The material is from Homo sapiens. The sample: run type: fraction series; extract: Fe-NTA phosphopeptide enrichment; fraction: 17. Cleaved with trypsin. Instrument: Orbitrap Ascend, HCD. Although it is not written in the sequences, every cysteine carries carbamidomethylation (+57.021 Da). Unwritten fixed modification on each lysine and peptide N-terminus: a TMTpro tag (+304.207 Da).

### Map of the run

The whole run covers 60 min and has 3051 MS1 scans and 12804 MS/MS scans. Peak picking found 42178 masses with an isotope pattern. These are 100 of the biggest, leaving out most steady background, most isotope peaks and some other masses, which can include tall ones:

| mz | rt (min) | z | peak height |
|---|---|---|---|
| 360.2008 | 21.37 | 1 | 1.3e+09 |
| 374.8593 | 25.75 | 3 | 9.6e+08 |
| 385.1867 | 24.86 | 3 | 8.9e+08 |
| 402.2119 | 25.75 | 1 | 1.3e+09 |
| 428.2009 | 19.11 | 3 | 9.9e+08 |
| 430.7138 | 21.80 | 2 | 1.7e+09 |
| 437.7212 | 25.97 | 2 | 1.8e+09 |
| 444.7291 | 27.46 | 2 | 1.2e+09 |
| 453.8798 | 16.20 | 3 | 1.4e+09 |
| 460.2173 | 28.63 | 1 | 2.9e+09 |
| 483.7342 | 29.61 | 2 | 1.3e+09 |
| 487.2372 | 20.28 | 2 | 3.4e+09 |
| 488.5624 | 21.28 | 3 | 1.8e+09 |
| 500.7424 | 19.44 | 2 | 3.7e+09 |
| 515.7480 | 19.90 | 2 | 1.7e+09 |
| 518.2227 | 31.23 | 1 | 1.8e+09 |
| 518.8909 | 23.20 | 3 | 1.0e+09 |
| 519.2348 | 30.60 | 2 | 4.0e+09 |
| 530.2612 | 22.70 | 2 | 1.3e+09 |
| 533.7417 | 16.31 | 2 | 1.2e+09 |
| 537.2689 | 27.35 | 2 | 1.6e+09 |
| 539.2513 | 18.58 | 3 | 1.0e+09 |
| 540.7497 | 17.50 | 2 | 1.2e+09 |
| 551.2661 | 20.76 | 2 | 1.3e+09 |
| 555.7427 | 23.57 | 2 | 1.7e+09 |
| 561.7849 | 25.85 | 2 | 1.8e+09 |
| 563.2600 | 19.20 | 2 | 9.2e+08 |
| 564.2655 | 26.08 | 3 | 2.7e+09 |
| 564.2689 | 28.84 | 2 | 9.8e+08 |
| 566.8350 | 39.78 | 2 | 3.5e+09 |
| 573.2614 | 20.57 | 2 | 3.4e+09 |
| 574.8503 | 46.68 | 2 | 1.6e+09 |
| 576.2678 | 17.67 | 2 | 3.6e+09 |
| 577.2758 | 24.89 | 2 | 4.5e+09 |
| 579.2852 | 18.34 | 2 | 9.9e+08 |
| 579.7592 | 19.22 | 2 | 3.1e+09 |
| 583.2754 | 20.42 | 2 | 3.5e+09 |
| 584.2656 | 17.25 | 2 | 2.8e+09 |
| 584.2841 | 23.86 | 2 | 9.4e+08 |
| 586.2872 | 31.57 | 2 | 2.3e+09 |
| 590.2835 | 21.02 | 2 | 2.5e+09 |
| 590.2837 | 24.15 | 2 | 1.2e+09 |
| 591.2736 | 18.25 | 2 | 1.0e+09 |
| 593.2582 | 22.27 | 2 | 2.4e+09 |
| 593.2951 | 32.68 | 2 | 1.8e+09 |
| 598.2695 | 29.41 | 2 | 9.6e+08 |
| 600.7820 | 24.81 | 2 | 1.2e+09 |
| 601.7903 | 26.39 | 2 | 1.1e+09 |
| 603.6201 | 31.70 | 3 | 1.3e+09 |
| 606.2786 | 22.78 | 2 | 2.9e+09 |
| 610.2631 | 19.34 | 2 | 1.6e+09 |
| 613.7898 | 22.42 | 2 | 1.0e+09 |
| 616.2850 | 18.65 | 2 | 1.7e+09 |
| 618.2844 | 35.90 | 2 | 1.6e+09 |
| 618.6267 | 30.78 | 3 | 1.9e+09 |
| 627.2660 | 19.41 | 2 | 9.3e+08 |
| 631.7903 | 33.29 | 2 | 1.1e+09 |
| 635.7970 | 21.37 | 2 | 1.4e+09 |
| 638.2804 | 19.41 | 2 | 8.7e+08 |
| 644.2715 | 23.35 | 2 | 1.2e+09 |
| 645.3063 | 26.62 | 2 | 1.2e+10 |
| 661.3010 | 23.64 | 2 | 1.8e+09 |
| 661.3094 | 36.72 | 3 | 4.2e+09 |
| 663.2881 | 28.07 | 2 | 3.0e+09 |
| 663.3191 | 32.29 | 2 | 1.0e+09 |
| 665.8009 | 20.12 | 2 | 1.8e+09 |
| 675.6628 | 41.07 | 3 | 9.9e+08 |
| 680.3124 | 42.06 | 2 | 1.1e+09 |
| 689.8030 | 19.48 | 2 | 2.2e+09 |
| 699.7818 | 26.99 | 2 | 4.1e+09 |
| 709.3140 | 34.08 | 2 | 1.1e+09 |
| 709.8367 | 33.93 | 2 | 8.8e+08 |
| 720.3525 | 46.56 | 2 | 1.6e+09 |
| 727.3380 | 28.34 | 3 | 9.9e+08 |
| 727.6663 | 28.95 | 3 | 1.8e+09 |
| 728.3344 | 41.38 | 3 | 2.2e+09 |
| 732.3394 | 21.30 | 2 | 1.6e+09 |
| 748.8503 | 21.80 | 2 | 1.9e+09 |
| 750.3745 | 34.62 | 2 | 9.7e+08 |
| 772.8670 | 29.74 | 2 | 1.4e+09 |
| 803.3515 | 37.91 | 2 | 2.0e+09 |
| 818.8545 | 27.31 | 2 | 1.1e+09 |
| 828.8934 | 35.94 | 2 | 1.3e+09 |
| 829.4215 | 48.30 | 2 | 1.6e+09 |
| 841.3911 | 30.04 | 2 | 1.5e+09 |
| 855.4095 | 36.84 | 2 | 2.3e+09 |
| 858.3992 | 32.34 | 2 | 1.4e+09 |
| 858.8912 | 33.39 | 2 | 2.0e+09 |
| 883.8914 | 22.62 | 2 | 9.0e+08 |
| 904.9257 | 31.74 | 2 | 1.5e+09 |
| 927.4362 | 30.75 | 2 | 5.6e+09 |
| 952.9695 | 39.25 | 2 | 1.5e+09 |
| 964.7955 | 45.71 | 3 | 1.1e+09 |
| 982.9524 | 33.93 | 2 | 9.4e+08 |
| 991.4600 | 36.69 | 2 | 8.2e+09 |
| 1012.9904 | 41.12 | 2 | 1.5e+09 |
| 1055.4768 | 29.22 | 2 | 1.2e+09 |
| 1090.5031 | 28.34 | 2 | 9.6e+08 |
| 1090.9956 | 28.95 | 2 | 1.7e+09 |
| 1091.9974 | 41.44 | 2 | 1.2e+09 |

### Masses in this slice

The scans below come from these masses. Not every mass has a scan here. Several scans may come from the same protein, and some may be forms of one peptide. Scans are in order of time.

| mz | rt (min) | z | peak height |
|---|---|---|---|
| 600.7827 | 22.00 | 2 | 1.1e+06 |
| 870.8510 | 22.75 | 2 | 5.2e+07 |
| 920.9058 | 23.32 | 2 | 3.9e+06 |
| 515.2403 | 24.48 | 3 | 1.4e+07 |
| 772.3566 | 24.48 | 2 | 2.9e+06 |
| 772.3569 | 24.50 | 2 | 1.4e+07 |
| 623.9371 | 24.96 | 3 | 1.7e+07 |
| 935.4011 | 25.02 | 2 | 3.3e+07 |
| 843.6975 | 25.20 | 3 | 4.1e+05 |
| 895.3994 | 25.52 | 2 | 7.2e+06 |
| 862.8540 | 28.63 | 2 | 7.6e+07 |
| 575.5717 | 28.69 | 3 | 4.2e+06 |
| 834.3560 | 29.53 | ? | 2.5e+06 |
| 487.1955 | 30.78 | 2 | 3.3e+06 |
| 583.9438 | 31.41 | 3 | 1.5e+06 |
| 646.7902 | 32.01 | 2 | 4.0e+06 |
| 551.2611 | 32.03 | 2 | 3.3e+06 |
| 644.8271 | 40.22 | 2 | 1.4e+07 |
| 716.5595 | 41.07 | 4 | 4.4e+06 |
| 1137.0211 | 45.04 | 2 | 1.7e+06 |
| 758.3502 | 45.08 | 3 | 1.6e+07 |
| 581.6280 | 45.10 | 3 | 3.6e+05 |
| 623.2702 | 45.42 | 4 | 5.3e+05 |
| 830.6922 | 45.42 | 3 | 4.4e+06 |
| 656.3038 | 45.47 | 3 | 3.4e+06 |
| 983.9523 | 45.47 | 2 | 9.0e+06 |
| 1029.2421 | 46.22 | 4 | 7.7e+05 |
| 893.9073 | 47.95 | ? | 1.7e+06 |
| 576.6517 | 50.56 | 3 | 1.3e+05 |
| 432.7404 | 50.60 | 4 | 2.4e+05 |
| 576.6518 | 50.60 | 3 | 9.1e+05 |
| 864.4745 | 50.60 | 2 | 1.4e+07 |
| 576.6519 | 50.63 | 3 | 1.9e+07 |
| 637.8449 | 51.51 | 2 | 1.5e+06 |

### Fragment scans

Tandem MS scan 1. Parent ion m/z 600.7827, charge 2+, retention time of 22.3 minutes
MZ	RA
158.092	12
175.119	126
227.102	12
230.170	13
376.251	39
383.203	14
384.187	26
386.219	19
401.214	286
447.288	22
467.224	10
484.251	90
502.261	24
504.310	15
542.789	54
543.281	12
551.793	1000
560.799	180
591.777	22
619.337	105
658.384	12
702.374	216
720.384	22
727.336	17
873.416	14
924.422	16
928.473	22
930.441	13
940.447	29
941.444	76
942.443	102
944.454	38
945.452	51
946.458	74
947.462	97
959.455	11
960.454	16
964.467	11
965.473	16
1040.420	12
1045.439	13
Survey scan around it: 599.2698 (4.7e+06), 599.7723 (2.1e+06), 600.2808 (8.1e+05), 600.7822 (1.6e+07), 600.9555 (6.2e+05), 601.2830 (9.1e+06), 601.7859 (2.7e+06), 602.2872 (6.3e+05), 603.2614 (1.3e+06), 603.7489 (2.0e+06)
Assignment: AAGDT[Phospho]PER
Match probability: 0.99
Ions assigned: 551.793 (precursor-H3PO4++); 401.214 (y3); 702.374 (b5-H3PO4); 175.119 (y1); 619.337 (b4); 484.251 (y4-H3PO4); 376.251 (b1); 384.187 (y3-NH3); 447.288 (b2); 928.473 (b7-H3PO4); 591.777 (precursor-H2O++); 727.336 (y7-H3PO4); 504.310 (b3); 383.203 (y3-H2O); 227.102 (int PE); 158.092 (y1-NH3)

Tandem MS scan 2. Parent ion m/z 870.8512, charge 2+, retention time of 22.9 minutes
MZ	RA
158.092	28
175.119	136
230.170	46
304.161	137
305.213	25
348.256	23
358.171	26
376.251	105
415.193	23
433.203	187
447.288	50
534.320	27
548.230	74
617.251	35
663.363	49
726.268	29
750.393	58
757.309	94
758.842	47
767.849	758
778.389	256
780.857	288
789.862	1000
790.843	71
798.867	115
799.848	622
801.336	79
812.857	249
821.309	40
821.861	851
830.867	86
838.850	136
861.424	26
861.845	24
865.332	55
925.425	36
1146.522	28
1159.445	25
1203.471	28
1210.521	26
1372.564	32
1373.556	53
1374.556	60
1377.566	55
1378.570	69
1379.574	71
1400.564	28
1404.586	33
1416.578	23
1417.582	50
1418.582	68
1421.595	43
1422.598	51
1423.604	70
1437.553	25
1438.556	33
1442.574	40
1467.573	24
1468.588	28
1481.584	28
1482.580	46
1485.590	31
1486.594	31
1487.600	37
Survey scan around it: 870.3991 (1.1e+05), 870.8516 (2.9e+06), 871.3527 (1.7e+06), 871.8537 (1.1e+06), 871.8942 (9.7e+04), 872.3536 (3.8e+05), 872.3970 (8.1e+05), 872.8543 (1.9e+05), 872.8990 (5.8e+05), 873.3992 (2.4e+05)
Assignment: AASEDM[Oxidation]TS[Phospho]DEER
Match probability: 0.85
Alternatives: AASEDM[Oxidation]T[Phospho]SDEER (0.10)
Ions assigned, assuming the first: 821.861 (precursor-H3PO4++); 778.389 (b5); 433.203 (y3); 304.161 (y2); 175.119 (y1); 838.850 (precursor-CH4SO++); 376.251 (b1); 548.230 (y4); 750.393 (a5); 865.332 (y7-H3PO4); 447.288 (b2); 663.363 (b4); 925.425 (b6); 617.251 (y5-H3PO4); 158.092 (y1-NH3); 534.320 (b3); 861.424 (b6-CH4SO); 1210.521 (b9-H3PO4); 305.213 (cleaved tag); 861.845 (precursor-H2O++); 348.256 (a1); 415.193 (y3-H2O)

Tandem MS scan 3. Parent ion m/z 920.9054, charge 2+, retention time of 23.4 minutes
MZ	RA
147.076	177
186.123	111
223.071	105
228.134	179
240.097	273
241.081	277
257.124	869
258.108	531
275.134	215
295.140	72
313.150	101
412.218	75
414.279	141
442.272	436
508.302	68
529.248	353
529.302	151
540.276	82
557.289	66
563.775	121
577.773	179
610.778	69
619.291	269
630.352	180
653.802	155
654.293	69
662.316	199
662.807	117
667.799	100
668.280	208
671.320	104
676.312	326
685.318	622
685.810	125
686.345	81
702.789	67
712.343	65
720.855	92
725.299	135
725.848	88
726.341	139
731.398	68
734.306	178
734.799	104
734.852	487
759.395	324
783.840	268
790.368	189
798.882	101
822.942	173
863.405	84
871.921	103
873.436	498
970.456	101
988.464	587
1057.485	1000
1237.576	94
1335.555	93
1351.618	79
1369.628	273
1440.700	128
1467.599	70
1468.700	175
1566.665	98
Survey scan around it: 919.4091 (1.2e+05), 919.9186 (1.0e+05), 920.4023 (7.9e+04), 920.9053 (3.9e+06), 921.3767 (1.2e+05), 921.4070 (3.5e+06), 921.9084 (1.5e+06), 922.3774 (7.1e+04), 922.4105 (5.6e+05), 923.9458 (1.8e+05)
Assignment: HSTENDS[Phospho]PTNVQQ
Match probability: 0.99
Ions assigned: 1057.485 (b7-H3PO4); 257.124 (y2-H2O); 685.318 (b10-H3PO4++); 988.464 (b6); 258.108 (y2-NH3); 873.436 (b5); 734.852 (b11-H3PO4++); 442.272 (b1); 529.248 (b7-H3PO4++); 759.395 (b4); 1369.628 (b10-H3PO4); 783.840 (b11++); 275.134 (y2); 668.280 (b9-H2O++); 630.352 (b3); 228.134 (int VQ); 577.773 (b8-H3PO4++); 734.306 (b10++); 147.076 (y1); 1468.700 (b11-H3PO4); 529.302 (b2); 414.279 (a1); 725.299 (b10-H2O++); 871.921 (precursor-H3PO4++); 798.882 (b12-H3PO4++); 313.150 (int PTN); 970.456 (b6-H2O); 1566.665 (b11); 1335.555 (b9-H2O); 540.276 (int PTNVQ); 686.345 (y6); 412.218 (int PTNV); 295.140 (int PTN-H2O); 1467.599 (b10); 731.398 (a4)

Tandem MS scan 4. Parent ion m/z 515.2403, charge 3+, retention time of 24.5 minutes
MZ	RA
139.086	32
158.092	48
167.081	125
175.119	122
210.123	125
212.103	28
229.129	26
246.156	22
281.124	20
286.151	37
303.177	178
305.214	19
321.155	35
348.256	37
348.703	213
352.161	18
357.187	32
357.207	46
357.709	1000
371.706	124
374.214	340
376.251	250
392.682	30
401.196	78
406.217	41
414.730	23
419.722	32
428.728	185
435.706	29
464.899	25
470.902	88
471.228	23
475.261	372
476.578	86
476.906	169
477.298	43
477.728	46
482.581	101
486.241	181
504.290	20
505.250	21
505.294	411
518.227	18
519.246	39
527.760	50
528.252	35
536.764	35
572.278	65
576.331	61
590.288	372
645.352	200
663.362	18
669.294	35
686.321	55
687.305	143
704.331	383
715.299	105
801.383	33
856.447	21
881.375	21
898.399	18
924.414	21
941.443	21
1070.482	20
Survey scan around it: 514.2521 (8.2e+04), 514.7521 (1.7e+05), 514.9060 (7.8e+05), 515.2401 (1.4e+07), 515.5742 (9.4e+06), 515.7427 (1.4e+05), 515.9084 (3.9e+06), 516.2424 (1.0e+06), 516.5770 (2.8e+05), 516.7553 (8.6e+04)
Assignment: AEAS[Phospho]PNDTAGAR
Match probability: 0.99
Ions assigned: 505.294 (b2); 704.331 (y7); 590.288 (y6); 475.261 (y5); 374.214 (y4); 376.251 (b1); 645.352 (b4-H3PO4); 303.177 (y3); 687.305 (y7-NH3); 175.119 (y1); 482.581 (precursor-H3PO4+++); 401.196 (y8++); 572.278 (y6-H2O); 576.331 (b3); 686.321 (y7-H2O); 158.092 (y1-NH3); 477.298 (a2); 286.151 (y3-NH3); 348.256 (a1); 801.383 (y8); 357.187 (y4-NH3); 392.682 (y8-NH3++); 435.706 (y9-H3PO4++); 212.103 (int PN); 229.129 (y2-NH3); 471.228 (y10-H3PO4++); 246.156 (y2); 941.443 (y10-H3PO4); 856.447 (b6-H3PO4); 1070.482 (y11-H3PO4); 305.214 (cleaved tag)

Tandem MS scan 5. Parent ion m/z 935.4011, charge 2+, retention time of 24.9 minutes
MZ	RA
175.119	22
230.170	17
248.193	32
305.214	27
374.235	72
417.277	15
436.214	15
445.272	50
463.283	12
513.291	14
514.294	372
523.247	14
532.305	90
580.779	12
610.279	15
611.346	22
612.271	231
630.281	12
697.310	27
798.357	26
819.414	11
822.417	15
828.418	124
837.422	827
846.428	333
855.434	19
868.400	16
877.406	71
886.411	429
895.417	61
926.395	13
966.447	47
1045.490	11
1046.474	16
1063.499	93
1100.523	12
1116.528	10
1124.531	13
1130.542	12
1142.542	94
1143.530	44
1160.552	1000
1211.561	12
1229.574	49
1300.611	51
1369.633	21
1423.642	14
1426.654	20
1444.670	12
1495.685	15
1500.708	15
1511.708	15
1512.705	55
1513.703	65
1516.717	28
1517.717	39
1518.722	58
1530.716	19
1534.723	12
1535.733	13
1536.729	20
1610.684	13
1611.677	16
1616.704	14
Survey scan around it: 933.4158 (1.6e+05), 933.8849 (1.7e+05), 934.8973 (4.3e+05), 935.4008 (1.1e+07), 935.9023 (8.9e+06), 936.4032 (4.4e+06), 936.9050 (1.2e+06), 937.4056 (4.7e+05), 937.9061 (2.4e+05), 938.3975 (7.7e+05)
Assignment: S[Phospho]AS[Phospho]PPPATSSSSSSR
Match probability: 0.98
Ions assigned: 1160.552 (y12); 886.411 (precursor-H3PO4++); 612.271 (b3-H3PO4); 1142.542 (y12-H2O); 1063.499 (y11); 1300.611 (y14-H3PO4); 445.272 (b2-H3PO4); 1229.574 (y13-H3PO4); 966.447 (y10); 1143.530 (y12-NH3); 305.214 (cleaved tag); 697.310 (y7); 798.357 (y8); 175.119 (y1); 1046.474 (y11-NH3); 610.279 (y6); 436.214 (y4); 1423.642 (b12-H3PO4); 523.247 (y5); 926.395 (precursor-H2O++); 580.779 (y12++); 1045.490 (y11-H2O)

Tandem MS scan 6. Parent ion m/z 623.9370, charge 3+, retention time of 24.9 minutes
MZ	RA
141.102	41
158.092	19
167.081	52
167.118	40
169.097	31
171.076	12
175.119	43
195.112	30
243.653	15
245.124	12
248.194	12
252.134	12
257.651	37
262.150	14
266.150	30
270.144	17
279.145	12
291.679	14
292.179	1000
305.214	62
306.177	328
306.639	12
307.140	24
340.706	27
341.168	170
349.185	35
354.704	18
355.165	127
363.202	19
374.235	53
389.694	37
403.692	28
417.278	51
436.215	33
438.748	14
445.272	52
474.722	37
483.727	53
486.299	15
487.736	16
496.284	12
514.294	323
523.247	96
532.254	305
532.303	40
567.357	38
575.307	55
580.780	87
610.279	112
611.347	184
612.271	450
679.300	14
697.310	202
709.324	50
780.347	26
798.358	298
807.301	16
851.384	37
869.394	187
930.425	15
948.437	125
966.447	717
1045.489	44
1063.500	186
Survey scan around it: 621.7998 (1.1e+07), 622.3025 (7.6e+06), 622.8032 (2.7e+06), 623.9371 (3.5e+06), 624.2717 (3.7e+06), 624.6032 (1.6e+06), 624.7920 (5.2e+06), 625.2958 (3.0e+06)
The same neutral mass as scan 5, in a different charge state and at about the same time. Shared peaks include that scan's y4, y5, y6, y7, y8, y10, y11 and y12++.
Assignment: S[Phospho]AS[Phospho]PPPATSSSSSSR
Match probability: 0.99
Ions assigned: 966.447 (y10); 612.271 (b3-H3PO4); 532.254 (y11++); 798.358 (y8); 697.310 (y7); 869.394 (y9); 1063.500 (y11); 948.437 (y10-H2O); 610.279 (y6); 523.247 (y5); 580.780 (y12++); 305.214 (cleaved tag); 483.727 (y10++); 445.272 (b2-H3PO4); 709.324 (b4-H3PO4); 1045.489 (y11-H2O); 175.119 (y1); 141.102 (int PA-CO); 167.118 (int PP-CO); 474.722 (y10-H2O++); 851.384 (y9-H2O); 349.185 (y3); 436.215 (y4); 169.097 (int PA); 195.112 (int PP); 266.150 (int PPA); 780.347 (y8-H2O); 158.092 (y1-NH3); 363.202 (int PPPA); 270.144 (int PAT); 807.301 (b4); 679.300 (y7-H2O); 262.150 (y2); 245.124 (y2-NH3); 252.134 (int PAT-H2O)

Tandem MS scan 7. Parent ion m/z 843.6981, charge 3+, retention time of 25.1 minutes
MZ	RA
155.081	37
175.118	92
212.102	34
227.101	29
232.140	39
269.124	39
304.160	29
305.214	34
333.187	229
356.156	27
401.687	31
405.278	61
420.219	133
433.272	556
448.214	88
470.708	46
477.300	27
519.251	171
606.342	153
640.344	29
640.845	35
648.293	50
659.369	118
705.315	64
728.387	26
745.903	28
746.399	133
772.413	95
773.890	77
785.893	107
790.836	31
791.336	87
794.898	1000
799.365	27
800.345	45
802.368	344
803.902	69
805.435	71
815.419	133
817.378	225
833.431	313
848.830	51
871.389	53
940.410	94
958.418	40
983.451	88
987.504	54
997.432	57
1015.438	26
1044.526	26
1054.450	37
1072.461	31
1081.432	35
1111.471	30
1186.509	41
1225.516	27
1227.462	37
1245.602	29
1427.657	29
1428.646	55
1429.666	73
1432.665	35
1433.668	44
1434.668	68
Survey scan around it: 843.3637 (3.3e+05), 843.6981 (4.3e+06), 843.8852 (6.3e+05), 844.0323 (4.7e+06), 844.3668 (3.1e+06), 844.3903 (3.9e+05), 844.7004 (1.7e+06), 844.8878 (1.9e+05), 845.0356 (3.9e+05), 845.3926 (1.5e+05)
Assignment: QPESSPGGGSGGGGGSS[Phospho]PGEADTGR
Match probability: 0.95
Ions assigned: 433.272 (b1); 802.368 (y8); 833.431 (b5); 333.187 (y3); 519.251 (y5); 746.399 (b4); 815.419 (b5-H2O); 659.369 (b3); 175.118 (y1); 448.214 (y4); 805.435 (a5); 705.315 (y7); 405.278 (a1); 987.504 (b7); 871.389 (y9-H3PO4); 848.830 (y20++); 648.293 (y6); 1186.509 (y14-H3PO4); 958.418 (y10-H3PO4); 232.140 (y2); 269.124 (int PGGG); 155.081 (int PG); 1227.462 (y13); 212.102 (int PGG); 305.214 (cleaved tag); 1072.461 (y12-H3PO4); 401.687 (y8++); 227.101 (int PE); 1245.602 (b11); 356.156 (int PGGGS); 1015.438 (y11-H3PO4); 1044.526 (b8); 728.387 (b4-H2O)

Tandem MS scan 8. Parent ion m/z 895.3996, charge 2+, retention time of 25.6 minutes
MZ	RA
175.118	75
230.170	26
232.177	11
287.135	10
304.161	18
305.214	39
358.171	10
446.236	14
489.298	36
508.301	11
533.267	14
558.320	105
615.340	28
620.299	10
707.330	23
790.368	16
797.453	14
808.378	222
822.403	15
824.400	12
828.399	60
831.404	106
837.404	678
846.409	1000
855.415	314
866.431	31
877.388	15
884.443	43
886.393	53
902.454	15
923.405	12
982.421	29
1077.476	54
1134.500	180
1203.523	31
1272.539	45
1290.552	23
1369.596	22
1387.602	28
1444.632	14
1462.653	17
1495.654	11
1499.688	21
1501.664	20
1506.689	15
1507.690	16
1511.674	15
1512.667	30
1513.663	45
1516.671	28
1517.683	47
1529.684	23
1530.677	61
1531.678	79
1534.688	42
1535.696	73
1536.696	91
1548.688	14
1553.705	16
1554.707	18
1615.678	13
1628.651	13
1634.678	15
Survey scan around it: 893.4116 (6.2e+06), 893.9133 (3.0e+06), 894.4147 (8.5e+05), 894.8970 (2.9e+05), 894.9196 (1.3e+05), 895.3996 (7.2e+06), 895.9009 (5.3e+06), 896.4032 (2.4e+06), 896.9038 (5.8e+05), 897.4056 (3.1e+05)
Assignment: PSS[Phospho]GPGDTSSSAAER
Match probability: 0.98
Ions assigned: 846.409 (precursor-H3PO4++); 808.378 (y8); 1134.500 (y12); 558.320 (b3-H3PO4); 175.118 (y1); 1077.476 (y11); 886.393 (precursor-H2O++); 884.443 (b7-H3PO4); 305.214 (cleaved tag); 489.298 (b2); 1203.523 (y13-H3PO4); 982.421 (b7); 615.340 (b4-H3PO4); 1290.552 (y14-H3PO4); 707.330 (y7); 304.161 (y2); 790.368 (y8-H2O); 533.267 (y5); 446.236 (y4); 1615.678 (b14); 923.405 (y9); 620.299 (y6); 358.171 (y3-NH3); 287.135 (y2-NH3)

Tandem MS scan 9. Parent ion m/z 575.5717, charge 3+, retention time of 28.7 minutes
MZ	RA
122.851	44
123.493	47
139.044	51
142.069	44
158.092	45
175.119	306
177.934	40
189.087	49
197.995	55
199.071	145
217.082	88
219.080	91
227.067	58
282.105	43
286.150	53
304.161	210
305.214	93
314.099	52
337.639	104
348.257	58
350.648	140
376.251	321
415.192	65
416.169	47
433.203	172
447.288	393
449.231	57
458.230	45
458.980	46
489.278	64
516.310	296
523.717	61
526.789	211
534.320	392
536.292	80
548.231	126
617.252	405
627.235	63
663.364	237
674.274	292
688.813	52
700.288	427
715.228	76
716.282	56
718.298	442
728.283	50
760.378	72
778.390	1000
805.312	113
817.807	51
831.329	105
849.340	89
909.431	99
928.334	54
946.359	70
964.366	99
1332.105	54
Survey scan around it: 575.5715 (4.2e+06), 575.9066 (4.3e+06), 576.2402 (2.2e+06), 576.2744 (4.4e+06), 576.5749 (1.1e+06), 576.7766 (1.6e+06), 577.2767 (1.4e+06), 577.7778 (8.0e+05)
Against scan 2, the neutral mass is about 15.99 Da lighter. Recurring here: that scan's b2, b3, b4, b5, y1, y2, y3 and y4. Shifted by that mass: scan 2's b6 to 909.431.
Assignment: AASEDMTS[Phospho]DEER
Match probability: 0.99
Ions assigned: 778.390 (b5); 718.298 (y6-H3PO4); 617.252 (y5-H3PO4); 447.288 (b2); 534.320 (b3); 376.251 (b1); 175.119 (y1); 516.310 (b3-H2O); 663.364 (b4); 304.161 (y2); 433.203 (y3); 199.071 (int SE-H2O); 548.231 (y4); 909.431 (b6); 964.366 (y8-H3PO4); 305.214 (cleaved tag); 849.340 (y7-H3PO4); 217.082 (int SE); 715.228 (y5); 760.378 (b5-H2O); 415.192 (y3-H2O); 348.257 (a1); 286.150 (y2-H2O); 189.087 (int SE-CO); 158.092 (y1-NH3)

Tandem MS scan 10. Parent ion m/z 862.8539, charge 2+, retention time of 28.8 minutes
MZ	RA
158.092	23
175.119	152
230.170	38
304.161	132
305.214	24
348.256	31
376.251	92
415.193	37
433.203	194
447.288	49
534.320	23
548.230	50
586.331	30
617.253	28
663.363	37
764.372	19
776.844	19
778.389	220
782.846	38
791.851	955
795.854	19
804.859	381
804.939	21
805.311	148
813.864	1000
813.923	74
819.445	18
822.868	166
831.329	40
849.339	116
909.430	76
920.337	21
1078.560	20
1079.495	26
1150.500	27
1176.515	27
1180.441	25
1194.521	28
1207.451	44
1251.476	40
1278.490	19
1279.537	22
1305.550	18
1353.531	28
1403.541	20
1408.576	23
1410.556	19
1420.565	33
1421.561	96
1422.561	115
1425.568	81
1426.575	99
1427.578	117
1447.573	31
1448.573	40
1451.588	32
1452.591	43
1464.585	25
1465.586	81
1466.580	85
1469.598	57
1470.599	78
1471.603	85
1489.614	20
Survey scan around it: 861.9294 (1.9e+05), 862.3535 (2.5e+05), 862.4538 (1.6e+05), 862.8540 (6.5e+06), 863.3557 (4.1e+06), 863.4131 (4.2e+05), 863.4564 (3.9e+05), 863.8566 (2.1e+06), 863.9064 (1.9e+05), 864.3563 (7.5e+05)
The same neutral mass as scan 9, in a different charge state and at about the same time. Shared peaks include scan 9's b3, b4, b5, b6, y1, y2, y3 and y4.
Assignment: AASEDMTS[Phospho]DEER
Match probability: 0.90
Alternatives: AASEDMT[Phospho]SDEER (0.10)
Ions assigned, assuming the first: 813.864 (precursor-H3PO4++); 778.389 (b5); 433.203 (y3); 175.119 (y1); 304.161 (y2); 849.339 (y7-H3PO4); 376.251 (b1); 909.430 (b6); 548.230 (y4); 447.288 (b2); 1251.476 (y11-H3PO4); 415.193 (y3-H2O); 663.363 (b4); 348.256 (a1); 617.253 (y5-H3PO4); 1194.521 (b9-H3PO4); 1079.495 (b8-H3PO4); 1180.441 (y10-H3PO4); 305.214 (cleaved tag); 534.320 (b3); 158.092 (y1-NH3); 1403.541 (b10-H2O)

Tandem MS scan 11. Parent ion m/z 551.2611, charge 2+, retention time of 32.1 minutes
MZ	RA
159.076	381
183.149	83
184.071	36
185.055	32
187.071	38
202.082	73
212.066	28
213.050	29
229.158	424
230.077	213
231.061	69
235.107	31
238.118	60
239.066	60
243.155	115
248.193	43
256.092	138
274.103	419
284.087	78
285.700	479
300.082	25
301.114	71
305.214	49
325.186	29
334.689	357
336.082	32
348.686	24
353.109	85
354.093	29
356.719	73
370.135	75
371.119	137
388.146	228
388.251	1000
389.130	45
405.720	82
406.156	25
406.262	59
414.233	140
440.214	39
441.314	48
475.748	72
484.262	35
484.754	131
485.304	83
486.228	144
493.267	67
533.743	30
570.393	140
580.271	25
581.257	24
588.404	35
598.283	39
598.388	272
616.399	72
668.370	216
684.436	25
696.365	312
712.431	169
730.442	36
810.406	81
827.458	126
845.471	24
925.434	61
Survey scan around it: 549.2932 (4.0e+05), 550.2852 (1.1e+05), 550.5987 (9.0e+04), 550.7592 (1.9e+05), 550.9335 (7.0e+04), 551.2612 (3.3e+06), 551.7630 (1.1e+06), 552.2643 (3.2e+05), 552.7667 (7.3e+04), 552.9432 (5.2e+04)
Assignment: T[Phospho]PINDAS
Match probability: 0.99
Ions assigned: 274.103 (y3-H2O); 159.076 (y2-H2O); 696.365 (b3); 598.388 (b3-H3PO4); 388.146 (y4-H2O); 668.370 (a3); 712.431 (b4-H3PO4); 486.228 (b1); 827.458 (b5-H3PO4); 485.304 (b2-H3PO4); 810.406 (b4); 301.114 (int NDA); 925.434 (b5); 305.214 (cleaved tag); 389.130 (y4-NH3); 440.214 (int PIND); 598.283 (y6-H2O); 325.186 (int PIN); 406.156 (y4)

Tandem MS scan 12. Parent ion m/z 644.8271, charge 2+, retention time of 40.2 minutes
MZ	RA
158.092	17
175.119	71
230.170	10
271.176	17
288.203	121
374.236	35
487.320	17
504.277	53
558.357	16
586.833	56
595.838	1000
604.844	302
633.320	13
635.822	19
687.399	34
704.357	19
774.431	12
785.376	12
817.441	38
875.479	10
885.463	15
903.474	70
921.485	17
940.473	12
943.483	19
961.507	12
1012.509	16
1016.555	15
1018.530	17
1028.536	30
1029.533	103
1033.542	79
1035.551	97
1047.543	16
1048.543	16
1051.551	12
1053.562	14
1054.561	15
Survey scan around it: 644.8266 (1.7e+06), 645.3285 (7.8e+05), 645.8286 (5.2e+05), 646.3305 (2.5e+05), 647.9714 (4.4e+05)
Assignment: S[Phospho]LAESELR
Match probability: 0.99
Ions assigned: 595.838 (precursor-H3PO4++); 288.203 (y2); 175.119 (y1); 903.474 (b6-H3PO4); 504.277 (y4); 817.441 (y7); 687.399 (b4-H3PO4); 704.357 (y6); 635.822 (precursor-H2O++); 271.176 (y2-NH3); 158.092 (y1-NH3); 487.320 (b2-H3PO4); 558.357 (b3-H3PO4); 1016.555 (b7-H3PO4); 633.320 (y5); 774.431 (b5-H3PO4); 785.376 (b4)

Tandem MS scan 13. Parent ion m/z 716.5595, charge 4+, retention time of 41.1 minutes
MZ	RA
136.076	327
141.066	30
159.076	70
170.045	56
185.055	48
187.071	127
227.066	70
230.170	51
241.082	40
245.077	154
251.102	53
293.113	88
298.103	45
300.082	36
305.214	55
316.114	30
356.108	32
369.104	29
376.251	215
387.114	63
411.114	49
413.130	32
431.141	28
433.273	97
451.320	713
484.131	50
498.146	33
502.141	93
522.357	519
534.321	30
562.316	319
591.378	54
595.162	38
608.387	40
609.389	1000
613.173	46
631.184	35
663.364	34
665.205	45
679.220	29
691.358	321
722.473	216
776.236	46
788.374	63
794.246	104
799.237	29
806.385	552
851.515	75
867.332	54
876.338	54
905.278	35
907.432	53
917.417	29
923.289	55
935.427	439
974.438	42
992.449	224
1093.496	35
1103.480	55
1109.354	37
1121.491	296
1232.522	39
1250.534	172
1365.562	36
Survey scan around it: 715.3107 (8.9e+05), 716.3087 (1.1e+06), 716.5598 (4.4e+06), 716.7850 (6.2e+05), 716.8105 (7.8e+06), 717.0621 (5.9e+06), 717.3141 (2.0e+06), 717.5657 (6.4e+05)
Assignment: AGEEDEGEEDS[Phospho]DSDYEISAK
Match probability: 0.50
Alternatives: AGEEDEGEEDSDS[Phospho]DYEISAK (0.45)
Ions assigned, assuming the first: 609.389 (y3); 451.320 (y1); 806.385 (b5); 522.357 (y2); 935.427 (b6); 136.076 (imm. Y); 691.358 (b4); 562.316 (b3); 1121.491 (b8); 992.449 (b7); 722.473 (y4); 376.251 (b1); 1250.534 (b9); 245.077 (int ED); 187.071 (int GE); 433.273 (b2); 293.113 (int YE); 851.515 (y5); 227.066 (int ED-H2O); 159.076 (int SA); 788.374 (b5-H2O); 1103.480 (b8-H2O); 305.214 (cleaved tag); 591.378 (y3-H2O); 907.432 (a6); 298.103 (int GEE-H2O); 974.438 (b7-H2O); 1232.522 (b9-H2O); 1365.562 (b10); 1093.496 (a8); 663.364 (a4); 141.066 (int SA-H2O); 316.114 (int GEE); 534.321 (a3); 917.417 (b6-H2O); 431.141 (int GEED)

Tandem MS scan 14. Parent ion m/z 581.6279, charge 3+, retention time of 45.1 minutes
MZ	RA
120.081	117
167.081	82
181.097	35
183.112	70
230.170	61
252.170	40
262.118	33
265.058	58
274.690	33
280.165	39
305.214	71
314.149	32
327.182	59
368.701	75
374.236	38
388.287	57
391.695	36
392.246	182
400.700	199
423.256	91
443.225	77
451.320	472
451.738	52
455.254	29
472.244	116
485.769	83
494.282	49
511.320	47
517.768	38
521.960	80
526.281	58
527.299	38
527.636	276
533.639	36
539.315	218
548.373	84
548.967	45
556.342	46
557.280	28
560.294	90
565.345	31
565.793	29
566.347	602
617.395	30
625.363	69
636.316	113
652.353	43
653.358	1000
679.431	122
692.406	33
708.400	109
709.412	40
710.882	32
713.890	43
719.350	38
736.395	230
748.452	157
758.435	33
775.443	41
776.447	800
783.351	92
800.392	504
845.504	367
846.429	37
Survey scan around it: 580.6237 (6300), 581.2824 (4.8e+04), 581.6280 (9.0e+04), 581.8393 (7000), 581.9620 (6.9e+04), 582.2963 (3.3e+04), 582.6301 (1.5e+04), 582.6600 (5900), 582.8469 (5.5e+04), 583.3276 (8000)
Assignment: SFNM[Oxidation]PS[Phospho]LDK
Match probability: 0.99
Ions assigned: 653.358 (b3); 566.347 (y2); 800.392 (b4); 451.320 (y1); 845.504 (y5-H3PO4); 736.395 (b4-CH4SO); 539.315 (b2); 392.246 (b1); 748.452 (y4-H3PO4); 679.431 (y3); 120.081 (imm. F); 472.244 (y5++); 423.256 (y5-H3PO4++); 560.294 (precursor-CH4SO+++); 305.214 (cleaved tag); 625.363 (a3); 265.058 (int PS[Phospho]); 511.320 (a2); 548.967 (precursor-H3PO4+++); 846.429 (y4); 262.118 (int FN)

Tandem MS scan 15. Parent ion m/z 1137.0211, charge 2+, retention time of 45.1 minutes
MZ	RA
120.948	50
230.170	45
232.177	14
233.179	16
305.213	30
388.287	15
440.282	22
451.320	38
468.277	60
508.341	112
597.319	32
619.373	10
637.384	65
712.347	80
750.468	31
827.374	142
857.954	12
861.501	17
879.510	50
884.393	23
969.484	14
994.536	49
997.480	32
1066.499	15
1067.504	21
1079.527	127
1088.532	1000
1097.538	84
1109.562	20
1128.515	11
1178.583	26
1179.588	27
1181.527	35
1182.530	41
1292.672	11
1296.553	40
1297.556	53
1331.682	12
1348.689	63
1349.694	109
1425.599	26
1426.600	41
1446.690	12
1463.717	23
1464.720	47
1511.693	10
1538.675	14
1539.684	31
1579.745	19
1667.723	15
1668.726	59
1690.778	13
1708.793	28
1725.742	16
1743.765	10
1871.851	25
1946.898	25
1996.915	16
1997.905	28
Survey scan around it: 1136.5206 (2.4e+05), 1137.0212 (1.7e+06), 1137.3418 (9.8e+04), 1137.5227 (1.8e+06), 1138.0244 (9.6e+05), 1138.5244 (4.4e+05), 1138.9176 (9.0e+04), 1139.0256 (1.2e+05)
Assignment: YEDDGIS[Phospho]DDEIEGK
Match probability: 0.99
Ions assigned: 827.374 (b4); 508.341 (y2); 712.347 (b3); 637.384 (y3); 1348.689 (y10-H3PO4); 468.277 (b1); 1297.556 (b9-H3PO4 isotope); 879.510 (y5); 994.536 (y6); 1182.530 (b8-H3PO4 isotope); 1426.600 (b10-H3PO4 isotope); 1296.553 (b9-H3PO4); 451.320 (y1); 1181.527 (b8-H3PO4); 997.480 (b6); 597.319 (b2); 750.468 (y4); 305.213 (cleaved tag); 1179.588 (y8-H3PO4 isotope); 1425.599 (b10-H3PO4); 1178.583 (y8-H3PO4); 884.393 (b5); 1463.717 (y11-H3PO4); 440.282 (a1); 1109.562 (y7); 861.501 (y5-H2O); 1667.723 (b12-H3PO4); 1066.499 (b7-H3PO4); 1538.675 (b11-H3PO4); 969.484 (a6); 1128.515 (precursor-NH3++); 619.373 (y3-H2O)

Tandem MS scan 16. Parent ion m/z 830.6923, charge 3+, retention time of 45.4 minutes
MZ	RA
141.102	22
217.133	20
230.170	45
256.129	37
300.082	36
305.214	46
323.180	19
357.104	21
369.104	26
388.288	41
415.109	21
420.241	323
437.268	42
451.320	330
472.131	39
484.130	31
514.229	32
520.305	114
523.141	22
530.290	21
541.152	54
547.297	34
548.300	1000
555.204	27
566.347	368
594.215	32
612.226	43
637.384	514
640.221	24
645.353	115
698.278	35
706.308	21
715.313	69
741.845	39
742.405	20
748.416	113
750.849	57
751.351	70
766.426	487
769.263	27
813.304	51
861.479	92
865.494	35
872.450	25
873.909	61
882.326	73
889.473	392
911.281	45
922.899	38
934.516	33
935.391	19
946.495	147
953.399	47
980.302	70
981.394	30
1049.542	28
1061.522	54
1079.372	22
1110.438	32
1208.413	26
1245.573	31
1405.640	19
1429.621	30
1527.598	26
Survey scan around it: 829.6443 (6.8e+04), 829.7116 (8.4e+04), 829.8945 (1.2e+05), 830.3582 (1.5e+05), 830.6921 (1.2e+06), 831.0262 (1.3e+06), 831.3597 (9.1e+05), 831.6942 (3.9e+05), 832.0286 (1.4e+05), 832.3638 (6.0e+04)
Assignment: DQPPFGDS[Phospho]DDS[Phospho]VEADK
Match probability: 0.99
Ions assigned: 548.300 (b2); 637.384 (y3); 766.426 (y4); 889.473 (b5); 566.347 (y2); 451.320 (y1); 420.241 (b1); 946.495 (b6); 645.353 (b3); 520.305 (a2); 748.416 (y4-H2O); 861.479 (a5); 1061.522 (b7); 305.214 (cleaved tag); 922.899 (y14-H3PO4++); 865.494 (y5); 934.516 (y6-H3PO4); 514.229 (int PPFGD); 1245.573 (b9-H3PO4); 1049.542 (y7-H3PO4); 1527.598 (b11-H3PO4); 872.450 (b5-NH3); 530.290 (b2-H2O); 742.405 (b4)

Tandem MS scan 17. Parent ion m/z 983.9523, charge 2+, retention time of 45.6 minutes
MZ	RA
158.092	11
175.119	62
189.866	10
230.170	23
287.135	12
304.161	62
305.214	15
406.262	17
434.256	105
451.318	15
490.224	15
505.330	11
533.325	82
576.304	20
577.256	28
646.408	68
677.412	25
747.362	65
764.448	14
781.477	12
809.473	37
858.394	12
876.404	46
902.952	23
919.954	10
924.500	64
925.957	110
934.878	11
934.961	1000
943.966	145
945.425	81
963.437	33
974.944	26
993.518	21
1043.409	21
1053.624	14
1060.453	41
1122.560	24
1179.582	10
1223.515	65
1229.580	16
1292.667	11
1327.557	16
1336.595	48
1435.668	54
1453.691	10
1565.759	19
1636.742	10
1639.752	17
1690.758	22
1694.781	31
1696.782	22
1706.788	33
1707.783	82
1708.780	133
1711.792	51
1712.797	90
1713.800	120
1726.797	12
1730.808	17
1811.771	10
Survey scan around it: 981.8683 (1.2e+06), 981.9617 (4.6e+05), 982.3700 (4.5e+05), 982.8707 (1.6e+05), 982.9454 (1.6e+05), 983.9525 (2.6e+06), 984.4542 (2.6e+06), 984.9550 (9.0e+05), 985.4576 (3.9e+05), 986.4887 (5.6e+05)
Assignment: EVLYDS[Phospho]EGLSGEER
Match probability: 0.99
Ions assigned: 934.961 (precursor-H3PO4++); 434.256 (b1); 533.325 (b2); 945.425 (y9-H3PO4); 646.408 (b3); 1223.515 (y11-H3PO4); 747.362 (y7); 924.500 (b5); 175.119 (y1); 304.161 (y2); 1435.668 (y13-H3PO4); 1336.595 (y12-H3PO4); 876.404 (y8); 1060.453 (y10-H3PO4); 809.473 (b4); 577.256 (y5); 974.944 (precursor-H2O++); 1122.560 (b7-H3PO4); 1043.409 (y9); 993.518 (b6-H3PO4); 1565.759 (b12-H3PO4); 406.262 (a1); 305.214 (cleaved tag); 490.224 (y4); 781.477 (a4); 858.394 (y8-H2O); 287.135 (y2-NH3); 1292.667 (b9-H3PO4); 505.330 (a2); 158.092 (y1-NH3); 1179.582 (b8-H3PO4)

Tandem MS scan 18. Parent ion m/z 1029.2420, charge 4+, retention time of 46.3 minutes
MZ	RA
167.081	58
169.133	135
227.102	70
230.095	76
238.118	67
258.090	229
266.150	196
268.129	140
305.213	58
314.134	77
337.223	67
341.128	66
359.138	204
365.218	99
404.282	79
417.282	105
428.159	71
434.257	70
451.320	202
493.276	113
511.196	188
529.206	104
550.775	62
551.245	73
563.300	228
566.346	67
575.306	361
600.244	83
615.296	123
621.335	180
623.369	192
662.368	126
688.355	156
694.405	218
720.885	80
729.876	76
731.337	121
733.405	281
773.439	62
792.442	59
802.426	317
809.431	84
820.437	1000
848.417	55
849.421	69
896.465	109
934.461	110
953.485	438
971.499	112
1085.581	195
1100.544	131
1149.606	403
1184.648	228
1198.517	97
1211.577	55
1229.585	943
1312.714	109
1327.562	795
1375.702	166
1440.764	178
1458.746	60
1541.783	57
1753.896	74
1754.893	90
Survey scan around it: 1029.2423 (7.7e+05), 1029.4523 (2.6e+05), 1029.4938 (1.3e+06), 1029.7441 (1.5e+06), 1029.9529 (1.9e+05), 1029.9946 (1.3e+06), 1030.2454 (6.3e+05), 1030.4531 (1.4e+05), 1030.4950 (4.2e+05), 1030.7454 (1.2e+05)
Assignment: VEEASPPAVQQPTDPAS[Phospho]PTVATT[Phospho]PEPVGSDAGDK
Match probability: 0.75
Alternatives: VEEASPPAVQQPTDPASPT[Phospho]VATT[Phospho]PEPVGSDAGDK (0.10); VEEASPPAVQQPTDPASPTVAT[Phospho]T[Phospho]PEPVGSDAGDK (0.05)
Ions assigned, assuming the first: 820.437 (b5); 953.485 (y7); 1149.606 (y9); 575.306 (y9++); 802.426 (b5-H2O); 733.405 (b4); 1184.648 (b9); 694.405 (y4); 451.320 (y1); 266.150 (int PPA); 1085.581 (b8); 623.369 (y3); 621.335 (int PPAVQQ); 1440.764 (b11); 1375.702 (y11); 688.355 (y11++); 662.368 (b3); 493.276 (int PPAVQ); 896.465 (y6); 1312.714 (b10); 365.218 (int PPAV); 1754.893 (b14 isotope); 809.431 (y5); 404.282 (b1); 314.134 (int PTD); 729.876 (y12-H3PO4++); 1753.896 (b14); 227.102 (int PE); 566.346 (y2); 1458.746 (y12-H3PO4); 792.442 (a5); 305.213 (cleaved tag)

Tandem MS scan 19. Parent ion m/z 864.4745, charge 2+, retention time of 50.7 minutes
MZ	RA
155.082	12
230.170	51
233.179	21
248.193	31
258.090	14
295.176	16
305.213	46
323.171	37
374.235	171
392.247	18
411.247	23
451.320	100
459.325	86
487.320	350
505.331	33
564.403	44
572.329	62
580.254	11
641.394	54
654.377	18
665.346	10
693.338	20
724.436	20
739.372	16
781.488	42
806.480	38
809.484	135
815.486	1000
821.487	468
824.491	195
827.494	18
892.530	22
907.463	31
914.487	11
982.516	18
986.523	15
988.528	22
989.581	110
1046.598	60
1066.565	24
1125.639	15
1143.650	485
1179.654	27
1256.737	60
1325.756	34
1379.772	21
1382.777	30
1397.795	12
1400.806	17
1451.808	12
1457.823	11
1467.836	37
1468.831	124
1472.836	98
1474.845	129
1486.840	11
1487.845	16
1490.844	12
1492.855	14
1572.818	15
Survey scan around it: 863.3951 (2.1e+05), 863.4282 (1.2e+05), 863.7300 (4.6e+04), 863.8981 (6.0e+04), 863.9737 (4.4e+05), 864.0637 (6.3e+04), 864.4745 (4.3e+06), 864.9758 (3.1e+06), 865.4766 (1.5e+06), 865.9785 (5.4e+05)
Assignment: S[Phospho]LPGPAPCLK
Match probability: 0.99
Ions assigned: 815.486 (precursor-H3PO4++); 1143.650 (y8); 821.487 (y4); 487.320 (b2-H3PO4); 809.484 (b6-H3PO4); 989.581 (y6); 451.320 (y1); 572.329 (y8++); 1256.737 (y9); 1046.598 (y7); 641.394 (b4-H3PO4); 305.213 (cleaved tag); 564.403 (y2); 323.171 (int PGPA); 907.463 (b6); 1179.654 (b9-H3PO4); 1066.565 (b8-H3PO4); 892.530 (y5); 724.436 (y3); 739.372 (b4); 258.090 (int PC); 155.082 (int PG); 580.254 (int PGPAPC)

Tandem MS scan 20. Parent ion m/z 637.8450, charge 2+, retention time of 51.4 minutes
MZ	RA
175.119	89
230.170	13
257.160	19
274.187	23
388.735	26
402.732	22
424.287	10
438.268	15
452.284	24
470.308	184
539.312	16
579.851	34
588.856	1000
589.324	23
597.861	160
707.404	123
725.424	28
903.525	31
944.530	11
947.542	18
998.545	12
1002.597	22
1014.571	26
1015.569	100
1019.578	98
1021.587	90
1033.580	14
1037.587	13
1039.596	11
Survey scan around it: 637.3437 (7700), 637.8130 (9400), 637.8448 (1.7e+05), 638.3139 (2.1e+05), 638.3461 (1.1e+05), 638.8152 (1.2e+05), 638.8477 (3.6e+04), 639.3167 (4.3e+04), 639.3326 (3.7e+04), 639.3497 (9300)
Assignment: FSVS[Phospho]PVVR
Match probability: 0.99
Ions assigned: 588.856 (precursor-H3PO4++); 470.308 (y4); 707.404 (b4-H3PO4); 175.119 (y1); 903.525 (b6-H3PO4); 725.424 (y7-H3PO4); 452.284 (b1); 274.187 (y2); 1002.597 (b7-H3PO4); 257.160 (y2-NH3); 539.312 (b2); 424.287 (a1)

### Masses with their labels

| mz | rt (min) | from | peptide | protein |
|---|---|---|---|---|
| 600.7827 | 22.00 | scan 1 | AAGDT[Phospho]PER | CIC |
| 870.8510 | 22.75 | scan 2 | AASEDM[Oxidation]TS[Phospho]DEER (site uncertain) | CIC |
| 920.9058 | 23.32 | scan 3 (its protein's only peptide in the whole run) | HSTENDS[Phospho]PTNVQQ | FNTA (rests on one peptide) |
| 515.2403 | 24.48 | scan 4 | AEAS[Phospho]PNDTAGAR | CIC |
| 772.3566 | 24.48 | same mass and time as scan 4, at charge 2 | AEAS[Phospho]PNDTAGAR | CIC |
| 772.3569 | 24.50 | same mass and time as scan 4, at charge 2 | AEAS[Phospho]PNDTAGAR | CIC |
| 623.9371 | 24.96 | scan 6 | S[Phospho]AS[Phospho]PPPATSSSSSSR | SCAF1 |
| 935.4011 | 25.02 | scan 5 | S[Phospho]AS[Phospho]PPPATSSSSSSR | SCAF1 |
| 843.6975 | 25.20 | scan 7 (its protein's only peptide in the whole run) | QPESSPGGGSGGGGGSS[Phospho]PGEADTGR | EN2 (rests on one peptide) |
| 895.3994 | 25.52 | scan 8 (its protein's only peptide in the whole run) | PSS[Phospho]GPGDTSSSAAER | DNMT3A (rests on one peptide) |
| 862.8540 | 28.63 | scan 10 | AASEDMTS[Phospho]DEER (site uncertain) | CIC |
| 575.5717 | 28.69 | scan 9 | AASEDMTS[Phospho]DEER | CIC |
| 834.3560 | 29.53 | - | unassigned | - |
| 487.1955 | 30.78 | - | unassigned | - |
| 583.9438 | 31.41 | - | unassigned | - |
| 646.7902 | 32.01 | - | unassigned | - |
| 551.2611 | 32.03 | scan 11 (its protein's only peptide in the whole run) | T[Phospho]PINDAS | SLC35F6 (rests on one peptide) |
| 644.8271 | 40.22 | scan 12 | S[Phospho]LAESELR | AMPD2 |
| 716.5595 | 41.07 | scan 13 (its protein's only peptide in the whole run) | AGEEDEGEEDS[Phospho]DSDYEISAK (site uncertain) | NBAS (rests on one peptide) |
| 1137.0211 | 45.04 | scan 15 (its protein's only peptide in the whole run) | YEDDGIS[Phospho]DDEIEGK | KDM2A (rests on one peptide) |
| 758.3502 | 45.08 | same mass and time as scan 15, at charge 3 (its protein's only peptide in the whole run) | YEDDGIS[Phospho]DDEIEGK | KDM2A (rests on one peptide) |
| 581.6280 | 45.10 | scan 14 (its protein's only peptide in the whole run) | SFNM[Oxidation]PS[Phospho]LDK | MIA2 (or a close relative) (rests on one peptide) |
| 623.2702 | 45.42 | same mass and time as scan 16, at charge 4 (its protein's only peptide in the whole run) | DQPPFGDS[Phospho]DDS[Phospho]VEADK | MDC1 (rests on one peptide) |
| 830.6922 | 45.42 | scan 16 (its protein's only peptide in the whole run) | DQPPFGDS[Phospho]DDS[Phospho]VEADK | MDC1 (rests on one peptide) |
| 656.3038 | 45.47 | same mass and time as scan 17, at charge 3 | EVLYDS[Phospho]EGLSGEER | SCAF1 |
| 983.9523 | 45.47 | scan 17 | EVLYDS[Phospho]EGLSGEER | SCAF1 |
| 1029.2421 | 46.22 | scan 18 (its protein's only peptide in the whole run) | VEEASPPAVQQPTDPAS[Phospho]PTVATT[Phospho]PEPVGSDAGDK (site uncertain) | DNMT3A (rests on one peptide) |
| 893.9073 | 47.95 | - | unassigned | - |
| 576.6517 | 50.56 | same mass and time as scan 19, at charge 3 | S[Phospho]LPGPAPCLK | AMPD2 |
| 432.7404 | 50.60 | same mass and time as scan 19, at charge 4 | S[Phospho]LPGPAPCLK | AMPD2 |
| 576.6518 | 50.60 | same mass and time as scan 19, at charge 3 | S[Phospho]LPGPAPCLK | AMPD2 |
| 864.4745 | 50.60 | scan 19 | S[Phospho]LPGPAPCLK | AMPD2 |
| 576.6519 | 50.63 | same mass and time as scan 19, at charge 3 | S[Phospho]LPGPAPCLK | AMPD2 |
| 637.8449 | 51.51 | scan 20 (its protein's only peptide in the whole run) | FSVS[Phospho]PVVR | EEF2 (rests on one peptide) |

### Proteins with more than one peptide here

- Scans 1, 2, 4, 9 and 10: 3 peptides of Protein capicua homolog (CIC, Q96RK0). These scans cover residues 1338-1349, 1606-1617 and 2223-2230 of its 2517 residues.
- Scans 5, 6 and 17: 2 peptides of Splicing factor, arginine/serine-rich 19 (SCAF1, Q9H7N4). These scans cover residues 612-626 and 729-742 of its 1312 residues.
- Scans 8 and 18: 2 peptides of DNA (cytosine-5)-methyltransferase 3A (DNMT3A, Q9Y6K1). These scans cover residues 5-19 and 239-272 of its 912 residues.
- Scans 12 and 19: 2 peptides of AMP deaminase 2 (AMPD2, Q01433). These scans cover residues 46-55 and 80-87 of its 825 residues.